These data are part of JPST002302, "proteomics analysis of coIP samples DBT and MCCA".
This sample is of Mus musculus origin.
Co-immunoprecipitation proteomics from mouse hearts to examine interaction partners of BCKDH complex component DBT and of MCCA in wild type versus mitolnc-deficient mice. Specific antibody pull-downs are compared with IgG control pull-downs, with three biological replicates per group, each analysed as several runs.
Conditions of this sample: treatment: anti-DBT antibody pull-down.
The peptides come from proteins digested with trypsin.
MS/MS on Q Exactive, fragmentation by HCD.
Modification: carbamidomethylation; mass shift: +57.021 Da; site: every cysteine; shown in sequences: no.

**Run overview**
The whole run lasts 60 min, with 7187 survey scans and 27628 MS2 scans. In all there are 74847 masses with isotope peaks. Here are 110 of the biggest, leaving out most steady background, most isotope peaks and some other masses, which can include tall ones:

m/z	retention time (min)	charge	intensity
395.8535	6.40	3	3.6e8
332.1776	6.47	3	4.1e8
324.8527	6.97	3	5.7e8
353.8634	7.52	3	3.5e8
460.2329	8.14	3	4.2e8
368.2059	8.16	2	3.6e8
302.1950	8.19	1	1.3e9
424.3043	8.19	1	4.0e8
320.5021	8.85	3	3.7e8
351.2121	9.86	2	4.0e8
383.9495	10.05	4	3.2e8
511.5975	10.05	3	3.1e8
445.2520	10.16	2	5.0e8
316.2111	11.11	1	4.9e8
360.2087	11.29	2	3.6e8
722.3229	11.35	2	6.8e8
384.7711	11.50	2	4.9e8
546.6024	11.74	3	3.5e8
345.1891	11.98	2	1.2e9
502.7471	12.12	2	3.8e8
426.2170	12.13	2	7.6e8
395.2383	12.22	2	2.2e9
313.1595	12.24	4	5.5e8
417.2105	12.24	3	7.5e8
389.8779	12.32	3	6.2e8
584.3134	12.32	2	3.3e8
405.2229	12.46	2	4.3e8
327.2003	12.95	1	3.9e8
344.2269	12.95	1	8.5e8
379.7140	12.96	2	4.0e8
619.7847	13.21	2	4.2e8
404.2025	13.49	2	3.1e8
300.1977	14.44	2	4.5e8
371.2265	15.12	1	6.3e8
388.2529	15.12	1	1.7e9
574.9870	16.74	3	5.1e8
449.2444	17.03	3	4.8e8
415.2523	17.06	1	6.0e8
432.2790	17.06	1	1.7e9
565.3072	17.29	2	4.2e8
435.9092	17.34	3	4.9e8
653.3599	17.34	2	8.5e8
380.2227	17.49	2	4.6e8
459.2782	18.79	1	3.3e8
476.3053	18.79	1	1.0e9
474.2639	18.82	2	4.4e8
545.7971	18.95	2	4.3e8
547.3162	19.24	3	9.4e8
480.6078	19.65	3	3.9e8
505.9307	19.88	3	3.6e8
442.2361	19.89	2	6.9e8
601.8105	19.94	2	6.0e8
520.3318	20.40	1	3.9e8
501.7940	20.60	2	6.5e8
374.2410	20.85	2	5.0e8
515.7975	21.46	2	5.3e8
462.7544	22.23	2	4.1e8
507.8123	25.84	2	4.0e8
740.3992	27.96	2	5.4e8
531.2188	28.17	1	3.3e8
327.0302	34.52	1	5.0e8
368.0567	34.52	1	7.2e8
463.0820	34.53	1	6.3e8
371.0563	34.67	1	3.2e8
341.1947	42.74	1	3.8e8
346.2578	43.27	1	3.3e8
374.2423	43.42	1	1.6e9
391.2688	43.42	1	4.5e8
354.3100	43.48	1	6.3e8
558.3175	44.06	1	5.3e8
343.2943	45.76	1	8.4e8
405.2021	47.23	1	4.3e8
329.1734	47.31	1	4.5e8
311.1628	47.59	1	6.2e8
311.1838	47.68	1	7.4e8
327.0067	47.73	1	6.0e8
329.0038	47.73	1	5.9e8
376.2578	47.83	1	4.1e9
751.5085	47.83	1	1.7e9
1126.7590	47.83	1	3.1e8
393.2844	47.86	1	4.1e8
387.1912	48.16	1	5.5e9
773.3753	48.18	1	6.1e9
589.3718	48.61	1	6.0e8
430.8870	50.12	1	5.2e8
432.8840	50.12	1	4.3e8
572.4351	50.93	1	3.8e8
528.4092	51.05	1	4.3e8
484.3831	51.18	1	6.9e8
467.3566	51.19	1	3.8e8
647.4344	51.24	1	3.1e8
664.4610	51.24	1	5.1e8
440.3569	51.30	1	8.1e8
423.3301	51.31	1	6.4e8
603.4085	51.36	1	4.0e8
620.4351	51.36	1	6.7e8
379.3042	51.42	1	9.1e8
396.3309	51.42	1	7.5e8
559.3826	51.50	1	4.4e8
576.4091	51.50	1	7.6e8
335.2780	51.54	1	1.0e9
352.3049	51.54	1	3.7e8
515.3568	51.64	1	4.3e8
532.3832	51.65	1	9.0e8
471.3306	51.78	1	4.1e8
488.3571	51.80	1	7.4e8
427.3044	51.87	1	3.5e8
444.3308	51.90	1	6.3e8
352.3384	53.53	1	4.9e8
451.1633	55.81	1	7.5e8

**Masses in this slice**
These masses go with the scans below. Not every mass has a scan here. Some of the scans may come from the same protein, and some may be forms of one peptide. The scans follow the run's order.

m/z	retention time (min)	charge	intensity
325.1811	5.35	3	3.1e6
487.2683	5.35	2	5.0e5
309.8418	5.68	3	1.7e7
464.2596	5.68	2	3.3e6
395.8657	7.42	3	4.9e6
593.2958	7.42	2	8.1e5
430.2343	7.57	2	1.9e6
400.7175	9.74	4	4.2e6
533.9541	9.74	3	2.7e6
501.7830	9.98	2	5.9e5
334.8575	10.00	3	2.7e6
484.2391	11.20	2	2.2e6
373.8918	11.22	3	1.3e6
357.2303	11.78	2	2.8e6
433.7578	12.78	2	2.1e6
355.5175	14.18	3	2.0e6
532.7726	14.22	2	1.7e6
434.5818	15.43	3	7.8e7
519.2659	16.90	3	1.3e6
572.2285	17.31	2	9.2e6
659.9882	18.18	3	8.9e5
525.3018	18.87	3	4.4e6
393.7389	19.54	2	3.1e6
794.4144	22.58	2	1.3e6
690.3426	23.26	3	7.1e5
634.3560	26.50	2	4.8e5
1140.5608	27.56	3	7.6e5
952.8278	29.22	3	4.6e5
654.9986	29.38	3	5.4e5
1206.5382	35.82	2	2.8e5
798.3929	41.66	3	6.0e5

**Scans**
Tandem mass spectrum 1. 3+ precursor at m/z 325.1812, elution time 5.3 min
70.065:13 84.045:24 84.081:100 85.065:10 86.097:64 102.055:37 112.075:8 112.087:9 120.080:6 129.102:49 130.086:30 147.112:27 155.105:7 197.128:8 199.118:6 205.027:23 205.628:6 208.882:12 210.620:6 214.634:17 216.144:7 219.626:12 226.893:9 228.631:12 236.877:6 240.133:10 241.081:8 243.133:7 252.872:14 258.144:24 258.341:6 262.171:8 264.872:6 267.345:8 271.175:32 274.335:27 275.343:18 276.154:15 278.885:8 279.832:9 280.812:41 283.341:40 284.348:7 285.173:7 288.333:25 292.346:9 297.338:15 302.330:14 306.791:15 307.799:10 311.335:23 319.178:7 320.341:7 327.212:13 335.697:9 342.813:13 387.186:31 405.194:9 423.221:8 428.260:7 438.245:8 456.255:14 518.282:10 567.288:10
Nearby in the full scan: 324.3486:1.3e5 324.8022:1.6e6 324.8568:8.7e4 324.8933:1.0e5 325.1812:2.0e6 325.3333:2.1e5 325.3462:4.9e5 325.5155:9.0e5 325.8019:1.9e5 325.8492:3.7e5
Peptide: ARVEELEK - fairly high
Source protein: Collagen alpha-1(XVII) chain (Col17a1, Q07563)
Annotation: 147.112 y1; 276.154 y2; 518.282 y4; 327.212 b3; 456.255 b4; 228.631 b4^2+; 129.102 y1-H2O; 130.086 y1-NH3; 258.144 y2-H2O; 155.105 b3-H2O^2+; 438.245 b4-H2O; 219.626 b4-H2O^2+; 567.288 b5-H2O; 428.260 a4; 319.178 parent-H2O^3+; 84.045 immonium E-H2O; 84.081 immonium K-NH3; 86.097 immonium L/I; 102.055 immonium E; 112.087 immonium R-NH3

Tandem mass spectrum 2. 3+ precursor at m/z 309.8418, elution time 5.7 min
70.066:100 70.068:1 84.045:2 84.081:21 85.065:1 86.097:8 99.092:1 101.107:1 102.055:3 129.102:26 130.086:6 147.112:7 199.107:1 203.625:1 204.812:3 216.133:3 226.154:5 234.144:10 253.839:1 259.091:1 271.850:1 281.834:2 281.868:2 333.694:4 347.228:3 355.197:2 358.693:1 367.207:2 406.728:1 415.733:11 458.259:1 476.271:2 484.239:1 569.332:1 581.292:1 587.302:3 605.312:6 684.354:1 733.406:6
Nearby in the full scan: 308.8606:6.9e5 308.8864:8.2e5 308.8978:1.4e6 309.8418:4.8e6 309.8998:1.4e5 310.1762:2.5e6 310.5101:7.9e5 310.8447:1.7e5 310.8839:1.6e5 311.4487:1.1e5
Peptide: KSLEEPPK - high
Source protein: Titin (Ttn, A2ASS6)
Annotation: 147.112 y1; 216.133 b2; 458.259 b4; 587.302 b5; 684.354 b6; 129.102 y1-H2O; 130.086 y1-NH3; 226.154 y2-H2O; 581.292 y5-H2O; 199.107 b2-NH3; 101.107 a1; 259.091 internal EE; 70.066 immonium P; 84.045 immonium E-H2O; 84.081 immonium K-NH3; 86.097 immonium L/I; 102.055 immonium E

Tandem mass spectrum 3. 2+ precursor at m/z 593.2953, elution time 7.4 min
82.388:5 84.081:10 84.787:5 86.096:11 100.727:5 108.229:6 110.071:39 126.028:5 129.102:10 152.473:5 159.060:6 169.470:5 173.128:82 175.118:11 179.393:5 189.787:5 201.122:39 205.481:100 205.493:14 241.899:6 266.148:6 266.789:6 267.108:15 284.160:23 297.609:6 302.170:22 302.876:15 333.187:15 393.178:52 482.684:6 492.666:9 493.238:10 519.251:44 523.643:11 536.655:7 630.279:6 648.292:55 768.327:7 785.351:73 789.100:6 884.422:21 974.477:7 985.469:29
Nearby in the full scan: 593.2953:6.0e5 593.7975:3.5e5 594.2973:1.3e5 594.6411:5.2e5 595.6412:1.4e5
Peptide: SITVHEGESAR - high
Source protein: Titin (Ttn, A2ASS6)
Annotation: 175.118 y1; 333.187 y3; 519.251 y5; 648.292 y6; 785.351 y7; 393.178 y7^2+; 884.422 y8; 985.469 y9; 493.238 y9^2+; 201.122 b2; 302.170 b3; 630.279 y6-H2O; 768.327 y7-NH3; 284.160 b3-H2O; 173.128 a2; 267.108 internal HE; 86.096 immonium L/I; 110.071 immonium H

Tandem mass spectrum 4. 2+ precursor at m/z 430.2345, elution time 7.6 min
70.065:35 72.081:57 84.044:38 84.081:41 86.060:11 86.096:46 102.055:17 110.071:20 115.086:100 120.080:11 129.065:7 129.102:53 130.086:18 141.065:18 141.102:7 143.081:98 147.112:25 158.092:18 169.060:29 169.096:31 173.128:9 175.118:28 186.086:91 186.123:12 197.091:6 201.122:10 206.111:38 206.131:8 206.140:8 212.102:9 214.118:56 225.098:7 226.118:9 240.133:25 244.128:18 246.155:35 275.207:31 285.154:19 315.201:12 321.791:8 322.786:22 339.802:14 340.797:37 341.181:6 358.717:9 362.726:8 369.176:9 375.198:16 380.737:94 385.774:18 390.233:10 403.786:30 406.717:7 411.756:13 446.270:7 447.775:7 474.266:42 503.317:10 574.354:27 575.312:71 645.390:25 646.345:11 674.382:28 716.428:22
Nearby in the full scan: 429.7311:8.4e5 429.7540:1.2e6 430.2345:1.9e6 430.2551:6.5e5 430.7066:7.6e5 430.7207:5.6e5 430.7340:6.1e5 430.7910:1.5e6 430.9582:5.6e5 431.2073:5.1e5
Peptide: ANVTVEAR - high
Source protein: Titin (Ttn, A2ASS6)
Annotation: 175.118 y1; 246.155 y2; 375.198 y3; 474.266 y4; 575.312 y5; 674.382 y6; 186.086 b2; 285.154 b3; 169.060 b2-NH3; 369.176 b4-NH3; 158.092 a2; 72.081 immonium V; 84.044 immonium E-H2O; 102.055 immonium E

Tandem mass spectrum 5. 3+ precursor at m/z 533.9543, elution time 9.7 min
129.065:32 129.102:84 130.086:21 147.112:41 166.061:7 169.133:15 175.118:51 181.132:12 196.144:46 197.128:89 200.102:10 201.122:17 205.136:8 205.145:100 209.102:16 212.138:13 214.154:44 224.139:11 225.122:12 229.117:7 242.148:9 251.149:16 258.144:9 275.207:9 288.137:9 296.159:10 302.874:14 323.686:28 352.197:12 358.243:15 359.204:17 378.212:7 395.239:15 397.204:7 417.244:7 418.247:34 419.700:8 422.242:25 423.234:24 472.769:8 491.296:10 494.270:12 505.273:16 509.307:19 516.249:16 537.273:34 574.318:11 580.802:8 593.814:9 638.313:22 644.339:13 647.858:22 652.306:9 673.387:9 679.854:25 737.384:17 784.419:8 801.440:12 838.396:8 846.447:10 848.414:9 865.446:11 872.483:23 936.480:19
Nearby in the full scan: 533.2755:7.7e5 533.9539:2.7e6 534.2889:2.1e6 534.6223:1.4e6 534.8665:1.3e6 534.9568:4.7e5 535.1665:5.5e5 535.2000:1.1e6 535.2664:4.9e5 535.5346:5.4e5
Peptide: QIATLHAQVTDM[+15.9949]KK - high
Source protein: Myosin-9 (Myh9, Q8VDD5)
Annotation: 147.112 y1; 275.207 y2; 422.242 y3; 537.273 y4; 638.313 y5; 737.384 y6; 865.446 y7; 936.480 y8; 593.814 y10^2+; 644.339 y11^2+; 679.854 y12^2+; 242.148 b2; 129.102 y1-H2O; 130.086 y1-NH3; 358.243 y3-CH4SO; 574.318 y5-CH4SO; 673.387 y6-CH4SO; 801.440 y7-CH4SO; 848.414 y7-NH3; 872.483 y8-CH4SO; 647.858 y12-CH4SO^2+; 224.139 b2-H2O; 225.122 b2-NH3; 296.159 b3-NH3; 397.204 b4-NH3; 509.307 b5-H2O; 323.686 b6-H2O^2+; 359.204 b7-H2O^2+; 846.447 b8-NH3; 423.234 b8-H2O^2+; 472.769 b9-H2O^2+; 580.802 b11-H2O^2+; 214.154 a2; 352.197 internal TLH

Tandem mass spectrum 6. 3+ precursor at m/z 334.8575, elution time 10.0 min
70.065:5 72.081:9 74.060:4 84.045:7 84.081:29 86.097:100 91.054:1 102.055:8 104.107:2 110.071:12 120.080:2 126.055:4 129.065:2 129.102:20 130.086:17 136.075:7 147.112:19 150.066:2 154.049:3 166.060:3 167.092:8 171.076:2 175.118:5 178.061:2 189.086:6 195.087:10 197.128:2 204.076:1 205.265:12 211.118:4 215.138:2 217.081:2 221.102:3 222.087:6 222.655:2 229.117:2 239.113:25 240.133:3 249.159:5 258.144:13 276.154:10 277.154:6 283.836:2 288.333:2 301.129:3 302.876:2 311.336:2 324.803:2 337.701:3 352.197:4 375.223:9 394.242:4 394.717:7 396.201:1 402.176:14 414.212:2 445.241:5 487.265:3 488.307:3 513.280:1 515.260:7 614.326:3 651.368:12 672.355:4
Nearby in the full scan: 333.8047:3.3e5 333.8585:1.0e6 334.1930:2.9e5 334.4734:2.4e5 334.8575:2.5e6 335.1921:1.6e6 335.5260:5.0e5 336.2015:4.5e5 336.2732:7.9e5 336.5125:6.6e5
Peptide: ITHYIVEK - high
Source protein: Titin (Ttn, A2ASS6)
Annotation: 147.112 y1; 74.060 y1^2+; 276.154 y2; 375.223 y3; 488.307 y4; 651.368 y5; 394.717 y6^2+; 445.241 y7^2+; 215.138 b2; 352.197 b3; 515.260 b4; 129.102 y1-H2O; 130.086 y1-NH3; 258.144 y2-H2O; 197.128 b2-H2O; 487.265 a4; 211.118 internal TH-CO; 221.102 internal TH-H2O; 229.117 internal VE; 239.113 internal TH; 249.159 internal YI-CO; 277.154 internal YI; 301.129 internal HY; 402.176 internal THY; 414.212 internal HYI; 513.280 internal HYIV; 72.081 immonium V; 84.045 immonium E-H2O; 84.081 immonium K-NH3; 86.097 immonium L/I; 102.055 immonium E; 110.071 immonium H; 136.075 immonium Y

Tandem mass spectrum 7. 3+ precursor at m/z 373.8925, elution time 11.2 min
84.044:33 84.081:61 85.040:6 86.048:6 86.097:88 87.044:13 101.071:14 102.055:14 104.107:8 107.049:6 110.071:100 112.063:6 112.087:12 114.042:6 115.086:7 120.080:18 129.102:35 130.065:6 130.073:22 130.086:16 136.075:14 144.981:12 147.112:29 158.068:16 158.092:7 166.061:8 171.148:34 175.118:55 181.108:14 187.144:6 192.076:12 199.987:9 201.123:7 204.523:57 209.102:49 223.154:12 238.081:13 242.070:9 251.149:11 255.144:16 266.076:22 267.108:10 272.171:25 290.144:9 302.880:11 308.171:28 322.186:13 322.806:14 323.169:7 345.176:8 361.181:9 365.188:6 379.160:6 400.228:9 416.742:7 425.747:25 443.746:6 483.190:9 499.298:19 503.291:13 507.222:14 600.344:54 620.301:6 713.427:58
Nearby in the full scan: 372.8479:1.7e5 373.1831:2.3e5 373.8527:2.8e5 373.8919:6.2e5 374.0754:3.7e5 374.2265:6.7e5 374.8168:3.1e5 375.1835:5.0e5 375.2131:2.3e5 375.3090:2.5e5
Peptide: VVAHLTVQPR - high
Source protein: Peroxidasin homolog (Pxdn, Q3UQ28)
Annotation: 175.118 y1; 272.171 y2; 400.228 y3; 499.298 y4; 600.344 y5; 713.427 y6; 425.747 y7^2+; 158.092 y1-NH3; 255.144 y2-NH3; 416.742 y7-H2O^2+; 171.148 a2; 308.171 internal VAH; 322.186 internal AHL; 84.044 immonium Q-NH3; 86.097 immonium L/I; 101.071 immonium Q; 110.071 immonium H; 112.087 immonium R-NH3

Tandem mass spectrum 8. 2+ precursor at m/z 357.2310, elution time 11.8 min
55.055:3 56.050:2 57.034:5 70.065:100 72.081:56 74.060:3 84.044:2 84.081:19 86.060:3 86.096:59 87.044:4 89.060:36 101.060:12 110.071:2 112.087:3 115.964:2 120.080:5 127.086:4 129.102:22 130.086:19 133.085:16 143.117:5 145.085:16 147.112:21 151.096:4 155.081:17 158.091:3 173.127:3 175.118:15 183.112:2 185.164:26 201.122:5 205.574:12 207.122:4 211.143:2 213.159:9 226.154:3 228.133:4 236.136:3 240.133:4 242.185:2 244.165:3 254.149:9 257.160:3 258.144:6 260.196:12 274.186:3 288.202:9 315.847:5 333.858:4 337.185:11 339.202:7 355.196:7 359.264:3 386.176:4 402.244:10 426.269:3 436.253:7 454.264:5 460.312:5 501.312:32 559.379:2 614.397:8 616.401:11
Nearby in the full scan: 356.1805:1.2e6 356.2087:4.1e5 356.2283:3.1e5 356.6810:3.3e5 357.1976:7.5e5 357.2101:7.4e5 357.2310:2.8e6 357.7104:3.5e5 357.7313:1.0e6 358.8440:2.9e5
Peptide: PGVTVLK - high
Source protein: Myosin-binding protein C, cardiac-type (Mybpc3, Q3UIK0)
Annotation: 147.112 y1; 260.196 y2; 359.264 y3; 460.312 y4; 559.379 y5; 616.401 y6; 155.081 b2; 254.149 b3; 355.196 b4; 454.264 b5; 129.102 y1-H2O; 130.086 y1-NH3; 242.185 y2-H2O; 236.136 b3-H2O; 337.185 b4-H2O; 436.253 b5-H2O; 127.086 a2; 226.154 a3; 426.269 a5; 173.127 internal VT-CO; 183.112 internal VT-H2O; 185.164 internal VL-CO; 201.122 internal VT; 213.159 internal VL; 240.133 internal GVT-H2O; 258.144 internal GVT; 70.065 immonium P; 72.081 immonium V; 74.060 immonium T; 84.081 immonium K-NH3; 86.096 immonium L/I

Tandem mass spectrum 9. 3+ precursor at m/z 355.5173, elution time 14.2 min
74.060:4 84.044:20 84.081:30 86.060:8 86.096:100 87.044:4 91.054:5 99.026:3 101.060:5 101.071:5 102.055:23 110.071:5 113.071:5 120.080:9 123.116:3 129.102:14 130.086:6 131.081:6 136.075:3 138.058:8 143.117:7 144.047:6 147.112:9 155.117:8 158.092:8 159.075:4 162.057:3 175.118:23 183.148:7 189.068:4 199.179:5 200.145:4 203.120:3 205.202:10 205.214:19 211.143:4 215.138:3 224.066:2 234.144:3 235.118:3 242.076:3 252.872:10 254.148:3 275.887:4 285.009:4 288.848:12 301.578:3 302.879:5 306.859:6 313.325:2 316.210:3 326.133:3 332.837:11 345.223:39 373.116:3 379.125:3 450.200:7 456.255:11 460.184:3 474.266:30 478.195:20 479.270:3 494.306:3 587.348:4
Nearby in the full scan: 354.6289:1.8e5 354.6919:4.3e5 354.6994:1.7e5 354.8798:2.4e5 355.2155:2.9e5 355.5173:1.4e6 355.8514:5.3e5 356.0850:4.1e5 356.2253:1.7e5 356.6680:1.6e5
Peptide: M[+31.9898]QSVIELGR - fairly high
Source protein: Isoleucine--tRNA ligase, cytoplasmic (Iars1, Q8BU30)
Annotation: 175.118 y1; 345.223 y3; 474.266 y4; 587.348 y5; 379.125 b3; 478.195 b4; 158.092 y1-NH3; 456.255 y4-H2O; 460.184 b4-H2O; 450.200 a4; 84.044 immonium E-H2O; 86.096 immonium L/I; 101.071 immonium Q; 102.055 immonium E

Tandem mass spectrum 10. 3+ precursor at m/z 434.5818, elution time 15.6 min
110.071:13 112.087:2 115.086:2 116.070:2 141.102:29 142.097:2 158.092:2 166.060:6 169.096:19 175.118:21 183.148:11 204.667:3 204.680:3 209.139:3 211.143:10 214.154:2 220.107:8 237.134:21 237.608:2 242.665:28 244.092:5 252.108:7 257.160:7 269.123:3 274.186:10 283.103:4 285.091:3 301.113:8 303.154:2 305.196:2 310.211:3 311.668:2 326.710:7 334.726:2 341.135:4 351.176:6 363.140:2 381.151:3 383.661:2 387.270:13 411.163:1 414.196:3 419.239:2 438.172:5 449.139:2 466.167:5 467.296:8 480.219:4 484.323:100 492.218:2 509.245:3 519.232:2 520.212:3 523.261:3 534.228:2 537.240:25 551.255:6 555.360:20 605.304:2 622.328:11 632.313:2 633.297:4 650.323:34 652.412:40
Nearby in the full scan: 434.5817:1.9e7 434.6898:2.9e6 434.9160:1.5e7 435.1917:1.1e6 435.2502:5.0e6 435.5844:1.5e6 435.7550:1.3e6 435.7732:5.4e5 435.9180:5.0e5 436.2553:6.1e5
Peptide: no confident match

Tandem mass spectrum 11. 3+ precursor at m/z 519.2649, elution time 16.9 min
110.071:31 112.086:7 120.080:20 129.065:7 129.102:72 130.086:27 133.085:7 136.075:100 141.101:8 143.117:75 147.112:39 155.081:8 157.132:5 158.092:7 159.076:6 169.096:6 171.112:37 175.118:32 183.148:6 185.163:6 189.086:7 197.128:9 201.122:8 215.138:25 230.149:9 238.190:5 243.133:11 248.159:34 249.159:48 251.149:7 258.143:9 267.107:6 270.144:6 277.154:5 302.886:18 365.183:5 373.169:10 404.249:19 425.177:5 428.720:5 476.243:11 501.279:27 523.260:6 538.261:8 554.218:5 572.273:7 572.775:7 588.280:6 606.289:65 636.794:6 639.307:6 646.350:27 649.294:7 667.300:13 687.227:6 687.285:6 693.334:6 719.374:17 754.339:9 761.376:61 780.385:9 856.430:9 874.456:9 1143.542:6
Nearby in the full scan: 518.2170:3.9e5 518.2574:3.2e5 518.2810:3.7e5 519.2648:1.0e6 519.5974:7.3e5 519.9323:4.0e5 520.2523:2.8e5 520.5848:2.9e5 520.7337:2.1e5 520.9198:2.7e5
Peptide: AVLESAEHLPGSSMK - high
Source protein: Protein phosphatase 1 regulatory subunit 3A (Ppp1r3a, Q99MR9)
Annotation: 147.112 y1; 365.183 y3; 606.289 y6; 719.374 y7; 856.430 y8; 428.720 y8^2+; 1143.542 y11; 572.273 y11^2+; 636.794 y12^2+; 693.334 y13^2+; 171.112 b2; 129.102 y1-H2O; 130.086 y1-NH3; 588.280 y6-H2O; 143.117 a2; 425.177 internal SAEH; 110.071 immonium H; 572.775 y11^2+ iso1

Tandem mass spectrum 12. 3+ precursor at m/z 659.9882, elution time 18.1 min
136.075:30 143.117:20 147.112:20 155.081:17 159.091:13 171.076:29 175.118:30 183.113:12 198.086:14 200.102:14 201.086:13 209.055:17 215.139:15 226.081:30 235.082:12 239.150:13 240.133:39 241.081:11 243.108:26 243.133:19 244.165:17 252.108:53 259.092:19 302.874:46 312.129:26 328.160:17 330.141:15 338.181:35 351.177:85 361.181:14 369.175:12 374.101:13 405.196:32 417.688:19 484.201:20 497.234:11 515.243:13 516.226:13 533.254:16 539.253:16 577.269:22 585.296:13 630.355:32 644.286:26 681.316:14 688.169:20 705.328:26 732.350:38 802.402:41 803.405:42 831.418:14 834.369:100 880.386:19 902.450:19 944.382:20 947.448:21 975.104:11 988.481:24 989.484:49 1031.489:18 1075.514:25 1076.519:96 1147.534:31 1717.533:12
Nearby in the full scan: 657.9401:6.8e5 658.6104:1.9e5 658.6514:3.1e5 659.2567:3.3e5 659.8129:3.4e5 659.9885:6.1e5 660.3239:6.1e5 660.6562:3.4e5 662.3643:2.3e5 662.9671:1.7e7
Peptide: NHVPEQELEAVAQQKEE - high
Source protein: Constitutive coactivator of PPAR-gamma-like protein 2 (Fam120c, Q8C3F2)
Annotation: 405.196 y3; 533.254 y4; 732.350 y6; 831.418 y7; 902.450 y8; 1031.489 y9; 252.108 b2; 351.177 b3; 577.269 b5; 705.328 b6; 834.369 b7; 417.688 b7^2+; 947.448 b8; 1147.534 b10; 259.092 y2-H2O; 515.243 y4-H2O; 516.226 y4-NH3; 644.286 y5-NH3; 235.082 b2-NH3; 200.102 internal AQ; 201.086 internal EA; 215.139 internal EL-CO; 243.133 internal EL; 328.160 internal AQQ; 484.201 internal PEQE

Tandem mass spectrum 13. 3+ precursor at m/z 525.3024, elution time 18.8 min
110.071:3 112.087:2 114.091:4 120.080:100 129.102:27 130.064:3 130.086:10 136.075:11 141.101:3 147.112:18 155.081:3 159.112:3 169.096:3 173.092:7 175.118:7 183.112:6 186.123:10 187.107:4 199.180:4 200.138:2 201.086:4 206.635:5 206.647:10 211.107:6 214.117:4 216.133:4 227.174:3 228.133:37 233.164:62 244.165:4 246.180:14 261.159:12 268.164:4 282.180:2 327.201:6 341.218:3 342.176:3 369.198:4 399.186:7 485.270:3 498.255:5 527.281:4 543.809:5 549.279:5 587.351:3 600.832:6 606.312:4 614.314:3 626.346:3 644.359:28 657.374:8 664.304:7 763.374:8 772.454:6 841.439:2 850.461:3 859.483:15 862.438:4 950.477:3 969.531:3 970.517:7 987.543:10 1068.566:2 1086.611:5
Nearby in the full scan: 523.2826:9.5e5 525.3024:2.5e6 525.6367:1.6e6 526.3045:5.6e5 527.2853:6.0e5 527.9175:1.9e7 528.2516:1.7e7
Peptide: FILNVQSKPTAEVK - high
Source protein: Titin (Ttn, A2ASS6)
Annotation: 147.112 y1; 246.180 y2; 644.359 y6; 772.454 y7; 859.483 y8; 987.543 y9; 1086.611 y10; 543.809 y10^2+; 600.832 y11^2+; 657.374 y12^2+; 261.159 b2; 587.351 b5; 129.102 y1-H2O; 130.086 y1-NH3; 626.346 y6-H2O; 969.531 y9-H2O; 970.517 y9-NH3; 485.270 y9-H2O^2+; 233.164 a2; 155.081 internal TA-H2O; 173.092 internal TA; 186.123 internal NV-CO; 199.180 internal IL-CO; 200.138 internal LN-CO; 201.086 internal AE; 214.117 internal NV; 216.133 internal SK; 227.174 internal IL; 228.133 internal LN; 327.201 internal LNV; 341.218 internal ILN; 342.176 internal NVQ; 399.186 internal PTAE; 498.255 internal PTAEV; 120.080 immonium F

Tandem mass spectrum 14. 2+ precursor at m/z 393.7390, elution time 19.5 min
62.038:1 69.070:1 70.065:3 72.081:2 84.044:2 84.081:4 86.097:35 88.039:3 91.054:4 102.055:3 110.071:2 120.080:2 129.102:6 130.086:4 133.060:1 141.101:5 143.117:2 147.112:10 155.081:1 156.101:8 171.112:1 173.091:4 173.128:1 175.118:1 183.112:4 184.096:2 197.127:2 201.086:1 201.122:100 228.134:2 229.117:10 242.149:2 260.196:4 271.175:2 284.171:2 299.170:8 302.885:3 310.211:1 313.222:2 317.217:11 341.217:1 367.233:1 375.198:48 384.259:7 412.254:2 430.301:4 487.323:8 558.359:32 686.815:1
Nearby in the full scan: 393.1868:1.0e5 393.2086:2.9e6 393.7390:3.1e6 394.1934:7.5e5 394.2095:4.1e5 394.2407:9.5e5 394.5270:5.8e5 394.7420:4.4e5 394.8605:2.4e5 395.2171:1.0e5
Peptide: DIAGIGLK - high
Source protein: Cullin-associated NEDD8-dissociated protein 2 (Cand2, Q6ZQ73)
Annotation: 147.112 y1; 260.196 y2; 317.217 y3; 430.301 y4; 487.323 y5; 558.359 y6; 229.117 b2; 129.102 y1-H2O; 130.086 y1-NH3; 88.039 a1; 201.122 a2; 143.117 internal GI-CO; 171.112 internal GI; 228.134 internal GIG; 242.149 internal IAG; 299.170 internal AGIG; 341.217 internal GIGL; 84.081 immonium K-NH3; 86.097 immonium L/I

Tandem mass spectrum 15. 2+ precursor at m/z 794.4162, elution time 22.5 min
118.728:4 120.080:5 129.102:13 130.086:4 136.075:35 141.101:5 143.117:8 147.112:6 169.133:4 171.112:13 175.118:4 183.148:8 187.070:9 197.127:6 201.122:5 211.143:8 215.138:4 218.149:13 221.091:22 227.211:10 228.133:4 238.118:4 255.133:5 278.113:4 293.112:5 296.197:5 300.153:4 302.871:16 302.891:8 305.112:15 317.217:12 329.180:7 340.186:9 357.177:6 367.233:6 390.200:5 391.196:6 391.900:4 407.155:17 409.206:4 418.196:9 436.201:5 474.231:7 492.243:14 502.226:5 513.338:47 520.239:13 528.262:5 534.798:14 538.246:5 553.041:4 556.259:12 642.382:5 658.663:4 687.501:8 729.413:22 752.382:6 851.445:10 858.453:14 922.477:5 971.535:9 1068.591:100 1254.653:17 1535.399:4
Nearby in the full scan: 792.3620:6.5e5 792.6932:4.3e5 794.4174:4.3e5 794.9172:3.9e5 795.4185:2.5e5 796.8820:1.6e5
Peptide: YGIGEPLESEPVVAK - high
Source protein: Titin (Ttn, A2ASS6)
Annotation: 147.112 y1; 218.149 y2; 317.217 y3; 513.338 y5; 642.382 y6; 729.413 y7; 858.453 y8; 971.535 y9; 1068.591 y10; 534.798 y10^2+; 1254.653 y12; 221.091 b2; 391.196 b4; 520.239 b5; 129.102 y1-H2O; 130.086 y1-NH3; 201.122 y2-NH3; 502.226 b5-H2O; 492.243 a5; 143.117 internal GI-CO; 169.133 internal PV-CO; 171.112 internal GI; 183.148 internal PL-CO; 187.070 internal GE; 197.127 internal PV; 211.143 internal PL; 228.133 internal GIG; 296.197 internal PVV; 300.153 internal IGE; 340.186 internal EPL; 357.177 internal GIGE; 367.233 internal PVVA; 556.259 internal PLESE; 136.075 immonium Y

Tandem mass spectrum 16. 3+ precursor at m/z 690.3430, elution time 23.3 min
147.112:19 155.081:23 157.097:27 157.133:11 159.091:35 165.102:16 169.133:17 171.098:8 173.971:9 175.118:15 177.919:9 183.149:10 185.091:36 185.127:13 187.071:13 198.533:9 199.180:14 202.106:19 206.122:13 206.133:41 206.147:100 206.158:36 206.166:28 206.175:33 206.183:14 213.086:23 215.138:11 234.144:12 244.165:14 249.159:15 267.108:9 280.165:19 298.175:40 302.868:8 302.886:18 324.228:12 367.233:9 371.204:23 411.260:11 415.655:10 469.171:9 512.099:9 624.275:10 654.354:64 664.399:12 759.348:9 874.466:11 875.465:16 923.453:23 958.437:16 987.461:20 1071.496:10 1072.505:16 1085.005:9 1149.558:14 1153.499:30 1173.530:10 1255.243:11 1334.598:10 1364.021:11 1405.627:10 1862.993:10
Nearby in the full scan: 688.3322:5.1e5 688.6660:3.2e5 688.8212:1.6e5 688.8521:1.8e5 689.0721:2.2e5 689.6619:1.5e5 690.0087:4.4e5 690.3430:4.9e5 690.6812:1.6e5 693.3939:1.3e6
Peptide: SPLLGPVSSGWGEM[+15.9949]PSVHSK as its M+1 isotope - high
Source protein: Trinucleotide repeat-containing gene 6C protein (Tnrc6c, Q3UHC0)
Annotation: 147.112 y1; 234.144 y2; 371.204 y3; 654.354 y6; 987.461 y9; 1173.530 y10; 185.091 b2; 298.175 b3; 411.260 b4; 664.399 b7; 923.453 y9-CH4SO; 280.165 b3-H2O; 157.097 a2; 324.228 internal PLL; 367.233 internal LGPV; 159.091 immonium W

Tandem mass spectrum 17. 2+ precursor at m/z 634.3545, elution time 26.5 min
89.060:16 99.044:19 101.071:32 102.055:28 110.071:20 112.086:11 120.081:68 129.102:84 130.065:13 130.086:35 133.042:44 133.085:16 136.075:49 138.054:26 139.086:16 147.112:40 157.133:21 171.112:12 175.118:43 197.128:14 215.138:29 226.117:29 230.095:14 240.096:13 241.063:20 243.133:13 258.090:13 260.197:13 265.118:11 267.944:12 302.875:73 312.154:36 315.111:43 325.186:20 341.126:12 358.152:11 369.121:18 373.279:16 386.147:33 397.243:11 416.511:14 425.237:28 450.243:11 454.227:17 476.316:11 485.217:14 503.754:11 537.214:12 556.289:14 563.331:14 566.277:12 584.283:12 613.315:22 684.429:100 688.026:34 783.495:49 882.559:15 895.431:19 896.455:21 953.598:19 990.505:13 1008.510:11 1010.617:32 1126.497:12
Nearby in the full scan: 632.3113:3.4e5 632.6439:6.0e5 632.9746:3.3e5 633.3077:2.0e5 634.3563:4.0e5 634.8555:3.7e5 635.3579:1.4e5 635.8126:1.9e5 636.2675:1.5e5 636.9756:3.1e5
Peptide: CPGAVVPVDLLK - high
Source protein: Constitutive coactivator of PPAR-gamma-like protein 2 (Fam120c, Q8C3F2)
Annotation: 147.112 y1; 260.197 y2; 373.279 y3; 684.429 y6; 783.495 y7; 882.559 y8; 953.598 y9; 1010.617 y10; 258.090 b2; 315.111 b3; 386.147 b4; 485.217 b5; 584.283 b6; 895.431 b9; 1008.510 b10; 129.102 y1-H2O; 130.086 y1-NH3; 566.277 b6-H2O; 990.505 b10-H2O; 133.042 a1; 230.095 a2; 358.152 a4; 556.289 a6; 226.117 internal PGA; 312.154 internal PVD; 325.186 internal PGAV; 425.237 internal PVDL

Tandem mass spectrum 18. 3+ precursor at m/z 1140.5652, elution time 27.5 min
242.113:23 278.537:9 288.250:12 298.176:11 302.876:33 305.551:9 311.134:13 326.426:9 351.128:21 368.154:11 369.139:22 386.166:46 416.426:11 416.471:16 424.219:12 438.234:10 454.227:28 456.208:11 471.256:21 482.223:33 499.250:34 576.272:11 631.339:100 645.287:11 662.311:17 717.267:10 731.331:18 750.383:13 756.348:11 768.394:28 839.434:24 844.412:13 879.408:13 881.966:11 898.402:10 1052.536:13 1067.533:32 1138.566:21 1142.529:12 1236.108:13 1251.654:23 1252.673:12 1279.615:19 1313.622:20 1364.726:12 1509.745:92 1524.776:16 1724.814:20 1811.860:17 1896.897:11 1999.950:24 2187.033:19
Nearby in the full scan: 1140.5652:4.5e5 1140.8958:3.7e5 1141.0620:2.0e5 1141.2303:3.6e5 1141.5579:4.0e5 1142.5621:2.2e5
Peptide: [+26.0157]-QSSGLYSLSSVVSVTSSSQPVTCNVAHPATNTK - low
Annotation: 631.339 y6; 768.394 y7; 839.434 y8; 1052.536 y10; 1313.622 y12; 1509.745 y14; 1811.860 y17; 1999.950 y19; 1236.108 y24^2+; 1279.615 y25^2+; 242.113 b2; 386.166 b4; 499.250 b5; 662.311 b6; 750.383 y7-H2O; 311.134 b3-H2O; 368.154 b4-H2O; 369.139 b4-NH3; 482.223 b5-NH3; 645.287 b6-NH3; 731.331 b7-H2O; 844.412 b8-H2O; 471.256 a5; 298.176 internal PVT

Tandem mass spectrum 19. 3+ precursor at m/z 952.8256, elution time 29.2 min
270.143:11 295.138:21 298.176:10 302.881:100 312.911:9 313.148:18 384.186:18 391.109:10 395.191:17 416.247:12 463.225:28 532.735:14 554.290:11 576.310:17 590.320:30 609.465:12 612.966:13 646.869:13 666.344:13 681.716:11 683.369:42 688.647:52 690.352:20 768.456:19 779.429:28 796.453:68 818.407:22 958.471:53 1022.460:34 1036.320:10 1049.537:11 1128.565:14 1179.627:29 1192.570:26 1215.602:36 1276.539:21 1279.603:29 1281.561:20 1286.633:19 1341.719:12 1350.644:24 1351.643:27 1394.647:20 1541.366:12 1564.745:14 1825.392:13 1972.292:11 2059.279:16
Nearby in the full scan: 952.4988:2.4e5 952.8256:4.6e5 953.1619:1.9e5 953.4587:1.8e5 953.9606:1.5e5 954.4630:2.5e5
Peptide: LPLSNSALPSQALGGVASGLGM[+15.9949]QNLNSSR as its M+1 isotope - fairly high
Source protein: Trinucleotide repeat-containing gene 6C protein (Tnrc6c, Q3UHC0)
Annotation: 463.225 y4; 576.310 y5; 690.352 y6; 818.407 y7; 1022.460 y9; 1192.570 y11; 1279.603 y12; 1350.644 y13; 683.369 b7; 796.453 b8; 1179.627 b12; 958.471 y9-CH4SO; 1128.565 y11-CH4SO; 1215.602 y12-CH4SO; 1286.633 y13-CH4SO; 666.344 b7-NH3; 779.429 b8-NH3; 768.456 a8; 295.138 internal PSQ-H2O; 298.176 internal PLS; 313.148 internal PSQ; 384.186 internal PSQA; 554.290 internal PSQALG; 1351.643 y13 iso1

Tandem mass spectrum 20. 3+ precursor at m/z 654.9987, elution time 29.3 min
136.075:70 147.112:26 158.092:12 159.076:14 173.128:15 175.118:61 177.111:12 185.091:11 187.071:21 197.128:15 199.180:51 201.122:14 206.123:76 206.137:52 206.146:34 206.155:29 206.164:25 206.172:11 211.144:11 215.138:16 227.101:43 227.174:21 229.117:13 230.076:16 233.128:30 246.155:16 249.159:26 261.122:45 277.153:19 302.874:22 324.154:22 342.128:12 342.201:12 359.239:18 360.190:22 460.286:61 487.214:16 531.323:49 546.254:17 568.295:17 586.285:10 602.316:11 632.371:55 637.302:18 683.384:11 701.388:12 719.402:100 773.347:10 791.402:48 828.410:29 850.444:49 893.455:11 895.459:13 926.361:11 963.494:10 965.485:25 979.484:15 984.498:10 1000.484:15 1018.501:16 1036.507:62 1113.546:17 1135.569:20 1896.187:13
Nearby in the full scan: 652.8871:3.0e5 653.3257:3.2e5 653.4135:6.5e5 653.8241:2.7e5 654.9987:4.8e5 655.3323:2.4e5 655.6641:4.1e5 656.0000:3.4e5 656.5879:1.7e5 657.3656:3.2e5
Peptide: LLDPEPYVGEMSTATLAR - high
Source protein: Cullin-associated NEDD8-dissociated protein 2 (Cand2, Q6ZQ73)
Annotation: 175.118 y1; 246.155 y2; 359.239 y3; 460.286 y4; 531.323 y5; 632.371 y6; 719.402 y7; 850.444 y8; 979.484 y9; 1036.507 y10; 1135.569 y11; 227.174 b2; 342.201 b3; 568.295 b5; 828.410 b7; 984.498 b9; 1113.546 b10; 158.092 y1-NH3; 701.388 y7-H2O; 1018.501 y10-H2O; 199.180 a2; 159.076 internal GE-CO; 187.071 internal GE; 197.128 internal TL-H2O; 201.122 internal LD-CO; 215.138 internal TL; 227.101 internal PE; 229.117 internal LD; 233.128 internal PY-CO; 261.122 internal PY; 324.154 internal PEP; 342.128 internal DPE; 360.190 internal PYV; 487.214 internal PEPY; 546.254 internal PYVGE; 586.285 internal PEPYV; 136.075 immonium Y

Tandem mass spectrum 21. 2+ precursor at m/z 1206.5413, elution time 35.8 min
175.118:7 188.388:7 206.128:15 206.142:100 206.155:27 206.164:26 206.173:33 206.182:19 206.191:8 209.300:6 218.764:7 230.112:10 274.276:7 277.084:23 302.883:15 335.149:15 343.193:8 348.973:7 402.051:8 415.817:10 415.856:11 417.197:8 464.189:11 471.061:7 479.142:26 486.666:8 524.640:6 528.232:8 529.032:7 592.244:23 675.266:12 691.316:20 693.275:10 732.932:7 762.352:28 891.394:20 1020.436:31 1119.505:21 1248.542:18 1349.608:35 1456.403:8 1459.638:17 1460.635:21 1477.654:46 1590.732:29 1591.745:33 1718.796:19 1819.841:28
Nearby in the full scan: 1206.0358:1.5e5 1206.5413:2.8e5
Peptide: not identified

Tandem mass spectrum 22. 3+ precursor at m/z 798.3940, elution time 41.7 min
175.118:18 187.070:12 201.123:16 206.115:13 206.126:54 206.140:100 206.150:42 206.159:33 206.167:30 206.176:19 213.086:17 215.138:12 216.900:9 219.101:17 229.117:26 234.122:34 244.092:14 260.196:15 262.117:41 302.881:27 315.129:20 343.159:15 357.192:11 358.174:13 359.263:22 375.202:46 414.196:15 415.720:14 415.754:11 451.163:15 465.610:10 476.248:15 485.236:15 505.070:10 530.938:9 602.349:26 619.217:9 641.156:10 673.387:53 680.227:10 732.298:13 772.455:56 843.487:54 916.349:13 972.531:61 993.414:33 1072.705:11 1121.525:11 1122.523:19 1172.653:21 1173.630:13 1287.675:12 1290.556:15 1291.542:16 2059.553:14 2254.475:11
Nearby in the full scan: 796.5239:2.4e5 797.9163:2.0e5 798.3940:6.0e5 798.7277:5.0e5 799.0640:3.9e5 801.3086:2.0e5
Peptide: NFLTEDSADLDSIEAVANEVLK - high
Source protein: Laminin subunit beta-1 (Lamb1, P02469)
Annotation: 260.196 y2; 359.263 y3; 602.349 y5; 673.387 y6; 772.455 y7; 843.487 y8; 972.531 y9; 1172.653 y11; 1287.675 y12; 262.117 b2; 375.202 b3; 476.248 b4; 993.414 b9; 357.192 b3-H2O; 358.174 b3-NH3; 1290.556 b12-H2O; 1291.542 b12-NH3; 234.122 a2; 187.070 internal AD; 201.123 internal SI; 215.138 internal LT; 229.117 internal DL; 244.092 internal NE; 315.129 internal ANE; 343.159 internal NEV; 414.196 internal VANE

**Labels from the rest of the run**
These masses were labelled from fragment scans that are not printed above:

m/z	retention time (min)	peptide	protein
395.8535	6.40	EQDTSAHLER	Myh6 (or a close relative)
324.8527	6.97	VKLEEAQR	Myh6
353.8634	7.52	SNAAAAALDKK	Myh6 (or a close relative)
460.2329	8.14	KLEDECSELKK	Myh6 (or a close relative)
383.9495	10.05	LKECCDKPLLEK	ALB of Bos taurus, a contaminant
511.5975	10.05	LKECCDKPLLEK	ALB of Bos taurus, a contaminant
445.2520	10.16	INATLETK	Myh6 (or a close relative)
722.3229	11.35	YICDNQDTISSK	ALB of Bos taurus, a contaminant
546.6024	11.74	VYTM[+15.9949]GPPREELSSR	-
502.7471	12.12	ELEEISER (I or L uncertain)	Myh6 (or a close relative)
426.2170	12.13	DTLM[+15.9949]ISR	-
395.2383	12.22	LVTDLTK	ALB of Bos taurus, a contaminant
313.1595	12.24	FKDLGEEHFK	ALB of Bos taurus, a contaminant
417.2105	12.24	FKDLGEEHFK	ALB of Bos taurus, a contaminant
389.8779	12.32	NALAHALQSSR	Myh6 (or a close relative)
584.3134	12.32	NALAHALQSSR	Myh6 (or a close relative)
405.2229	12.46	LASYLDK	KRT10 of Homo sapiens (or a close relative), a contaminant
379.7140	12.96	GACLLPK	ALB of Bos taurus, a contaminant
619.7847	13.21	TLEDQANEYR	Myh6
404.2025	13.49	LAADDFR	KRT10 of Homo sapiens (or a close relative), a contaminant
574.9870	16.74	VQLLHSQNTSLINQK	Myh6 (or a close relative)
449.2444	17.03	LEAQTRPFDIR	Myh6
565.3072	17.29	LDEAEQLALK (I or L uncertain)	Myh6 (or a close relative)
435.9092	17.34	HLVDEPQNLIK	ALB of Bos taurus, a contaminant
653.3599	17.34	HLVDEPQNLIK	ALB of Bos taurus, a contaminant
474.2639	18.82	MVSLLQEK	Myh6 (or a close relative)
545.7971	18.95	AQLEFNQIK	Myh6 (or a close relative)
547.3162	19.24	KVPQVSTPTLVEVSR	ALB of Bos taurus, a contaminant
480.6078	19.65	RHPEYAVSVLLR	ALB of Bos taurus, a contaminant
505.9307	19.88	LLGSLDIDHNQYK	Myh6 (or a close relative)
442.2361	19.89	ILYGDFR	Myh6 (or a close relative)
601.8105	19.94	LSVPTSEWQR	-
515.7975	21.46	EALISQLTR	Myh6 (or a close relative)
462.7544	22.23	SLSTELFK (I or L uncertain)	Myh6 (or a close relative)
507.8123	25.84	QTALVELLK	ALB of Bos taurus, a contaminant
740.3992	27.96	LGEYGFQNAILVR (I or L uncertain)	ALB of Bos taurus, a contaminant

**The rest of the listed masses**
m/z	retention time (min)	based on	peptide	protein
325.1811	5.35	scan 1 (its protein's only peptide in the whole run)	ARVEELEK	Col17a1 (rests on one peptide)
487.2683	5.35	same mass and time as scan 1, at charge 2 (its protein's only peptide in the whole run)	ARVEELEK	Col17a1 (rests on one peptide)
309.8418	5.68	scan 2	KSLEEPPK	Ttn
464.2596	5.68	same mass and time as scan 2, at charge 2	KSLEEPPK	Ttn
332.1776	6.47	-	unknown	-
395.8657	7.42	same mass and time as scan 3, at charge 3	SITVHEGESAR	Ttn
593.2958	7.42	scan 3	SITVHEGESAR	Ttn
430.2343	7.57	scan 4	ANVTVEAR	Ttn
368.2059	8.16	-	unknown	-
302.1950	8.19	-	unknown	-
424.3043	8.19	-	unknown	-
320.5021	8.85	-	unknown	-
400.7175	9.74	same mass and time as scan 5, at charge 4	QIATLHAQVTDM[+15.9949]KK	Myh9
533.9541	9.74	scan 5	QIATLHAQVTDM[+15.9949]KK	Myh9
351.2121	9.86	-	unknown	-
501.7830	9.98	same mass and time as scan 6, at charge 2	ITHYIVEK	Ttn
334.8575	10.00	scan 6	ITHYIVEK	Ttn
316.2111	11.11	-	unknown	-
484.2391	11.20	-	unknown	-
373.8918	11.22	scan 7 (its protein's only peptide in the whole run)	VVAHLTVQPR	Pxdn (rests on one peptide)
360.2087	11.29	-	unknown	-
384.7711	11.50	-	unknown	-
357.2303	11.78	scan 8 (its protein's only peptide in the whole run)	PGVTVLK	Mybpc3 (rests on one peptide)
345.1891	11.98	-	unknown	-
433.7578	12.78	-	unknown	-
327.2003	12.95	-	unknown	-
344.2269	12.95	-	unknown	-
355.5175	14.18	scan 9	M[+31.9898]QSVIELGR	Iars1
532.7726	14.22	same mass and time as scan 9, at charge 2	M[+31.9898]QSVIELGR	Iars1
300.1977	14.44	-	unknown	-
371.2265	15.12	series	probably a PEG-type polymer or detergent, in a series with steps of C2H4O	-
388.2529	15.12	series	probably a PEG-type polymer or detergent, in a series with steps of C2H4O	-
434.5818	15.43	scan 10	unknown	-
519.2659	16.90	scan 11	AVLESAEHLPGSSMK	Ppp1r3a
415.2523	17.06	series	probably a PEG-type polymer or detergent, in a series with steps of C2H4O	-
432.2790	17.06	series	probably a PEG-type polymer or detergent, in a series with steps of C2H4O	-
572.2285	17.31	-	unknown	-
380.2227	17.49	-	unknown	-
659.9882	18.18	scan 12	NHVPEQELEAVAQQKEE	Fam120c
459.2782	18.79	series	probably a PEG-type polymer or detergent, in a series with steps of C2H4O	-
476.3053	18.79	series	probably a PEG-type polymer or detergent, in a series with steps of C2H4O	-
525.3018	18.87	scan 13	FILNVQSKPTAEVK	Ttn
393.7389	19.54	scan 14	DIAGIGLK	Cand2
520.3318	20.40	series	probably a PEG-type polymer or detergent, in a series with steps of C2H4O	-
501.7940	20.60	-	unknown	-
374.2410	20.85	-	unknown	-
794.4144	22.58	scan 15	YGIGEPLESEPVVAK	Ttn
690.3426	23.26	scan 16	SPLLGPVSSGWGEM[+15.9949]PSVHSK as its M+1 isotope	Tnrc6c
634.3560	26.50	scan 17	CPGAVVPVDLLK	Fam120c
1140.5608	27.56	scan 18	[+26.0157]-QSSGLYSLSSVVSVTSSSQPVTCNVAHPATNTK (only a guess)	-
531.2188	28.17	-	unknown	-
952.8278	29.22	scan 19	LPLSNSALPSQALGGVASGLGM[+15.9949]QNLNSSR as its M+1 isotope	Tnrc6c
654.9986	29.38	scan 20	LLDPEPYVGEMSTATLAR	Cand2
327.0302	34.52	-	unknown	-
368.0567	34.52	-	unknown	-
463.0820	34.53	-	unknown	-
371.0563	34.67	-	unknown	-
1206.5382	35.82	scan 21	unknown	-
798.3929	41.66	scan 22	NFLTEDSADLDSIEAVANEVLK	Lamb1
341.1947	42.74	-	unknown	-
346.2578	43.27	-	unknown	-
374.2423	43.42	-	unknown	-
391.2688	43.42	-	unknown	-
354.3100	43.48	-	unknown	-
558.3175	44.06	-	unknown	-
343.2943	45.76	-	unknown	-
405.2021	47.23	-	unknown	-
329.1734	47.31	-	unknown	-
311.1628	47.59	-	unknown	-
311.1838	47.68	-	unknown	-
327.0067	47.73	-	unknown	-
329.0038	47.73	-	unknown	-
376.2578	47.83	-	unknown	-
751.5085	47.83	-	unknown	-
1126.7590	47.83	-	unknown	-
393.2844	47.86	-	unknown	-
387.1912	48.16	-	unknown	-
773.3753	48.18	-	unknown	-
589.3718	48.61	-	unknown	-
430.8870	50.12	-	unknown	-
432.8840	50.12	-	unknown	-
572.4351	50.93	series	probably a PEG-type polymer or detergent, in a series with steps of C2H4O	-
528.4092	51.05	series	probably a PEG-type polymer or detergent, in a series with steps of C2H4O	-
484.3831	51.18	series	probably a PEG-type polymer or detergent, in a series with steps of C2H4O	-
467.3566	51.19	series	probably a PEG-type polymer or detergent, in a series with steps of C2H4O	-
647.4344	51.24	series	probably a PEG-type polymer or detergent, in a series with steps of C2H4O	-
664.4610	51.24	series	probably a PEG-type polymer or detergent, in a series with steps of C2H4O	-
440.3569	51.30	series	probably a PEG-type polymer or detergent, in a series with steps of C2H4O	-
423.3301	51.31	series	probably a PEG-type polymer or detergent, in a series with steps of C2H4O	-
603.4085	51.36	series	probably a PEG-type polymer or detergent, in a series with steps of C2H4O	-
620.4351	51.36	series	probably a PEG-type polymer or detergent, in a series with steps of C2H4O	-
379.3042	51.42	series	probably a PEG-type polymer or detergent, in a series with steps of C2H4O	-
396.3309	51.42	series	probably a PEG-type polymer or detergent, in a series with steps of C2H4O	-
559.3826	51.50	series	probably a PEG-type polymer or detergent, in a series with steps of C2H4O	-
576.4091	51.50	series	probably a PEG-type polymer or detergent, in a series with steps of C2H4O	-
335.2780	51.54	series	probably a PEG-type polymer or detergent, in a series with steps of C2H4O	-
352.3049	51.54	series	probably a PEG-type polymer or detergent, in a series with steps of C2H4O	-
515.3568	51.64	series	probably a PEG-type polymer or detergent, in a series with steps of C2H4O	-
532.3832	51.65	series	probably a PEG-type polymer or detergent, in a series with steps of C2H4O	-
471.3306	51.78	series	probably a PEG-type polymer or detergent, in a series with steps of C2H4O	-
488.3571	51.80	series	probably a PEG-type polymer or detergent, in a series with steps of C2H4O	-
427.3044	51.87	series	probably a PEG-type polymer or detergent, in a series with steps of C2H4O	-
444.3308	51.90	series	probably a PEG-type polymer or detergent, in a series with steps of C2H4O	-
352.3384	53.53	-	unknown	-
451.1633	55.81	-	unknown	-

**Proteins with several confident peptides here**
- Scans 2, 3, 4, 6, 13 and 15: 6 peptides of Titin (Ttn, A2ASS6). These scans cover residues 11687-11694, 13531-13538, 28787-28794, 28835-28849, 34182-34195 and 34358-34368 of its 35213 residues.
- Scans 12 and 17: 2 peptides of Constitutive coactivator of PPAR-gamma-like protein 2 (Fam120c, Q8C3F2). These scans cover residues 14-25 and 1075-1091 of its 1091 residues.
- Scans 14 and 20: 2 peptides of Cullin-associated NEDD8-dissociated protein 2 (Cand2, Q6ZQ73). These scans cover residues 104-111 and 559-576 of its 1235 residues.
- Scans 16 and 19: 2 peptides of Trinucleotide repeat-containing gene 6C protein (Tnrc6c, Q3UHC0). These scans cover residues 789-808 and 1044-1072 of its 1690 residues.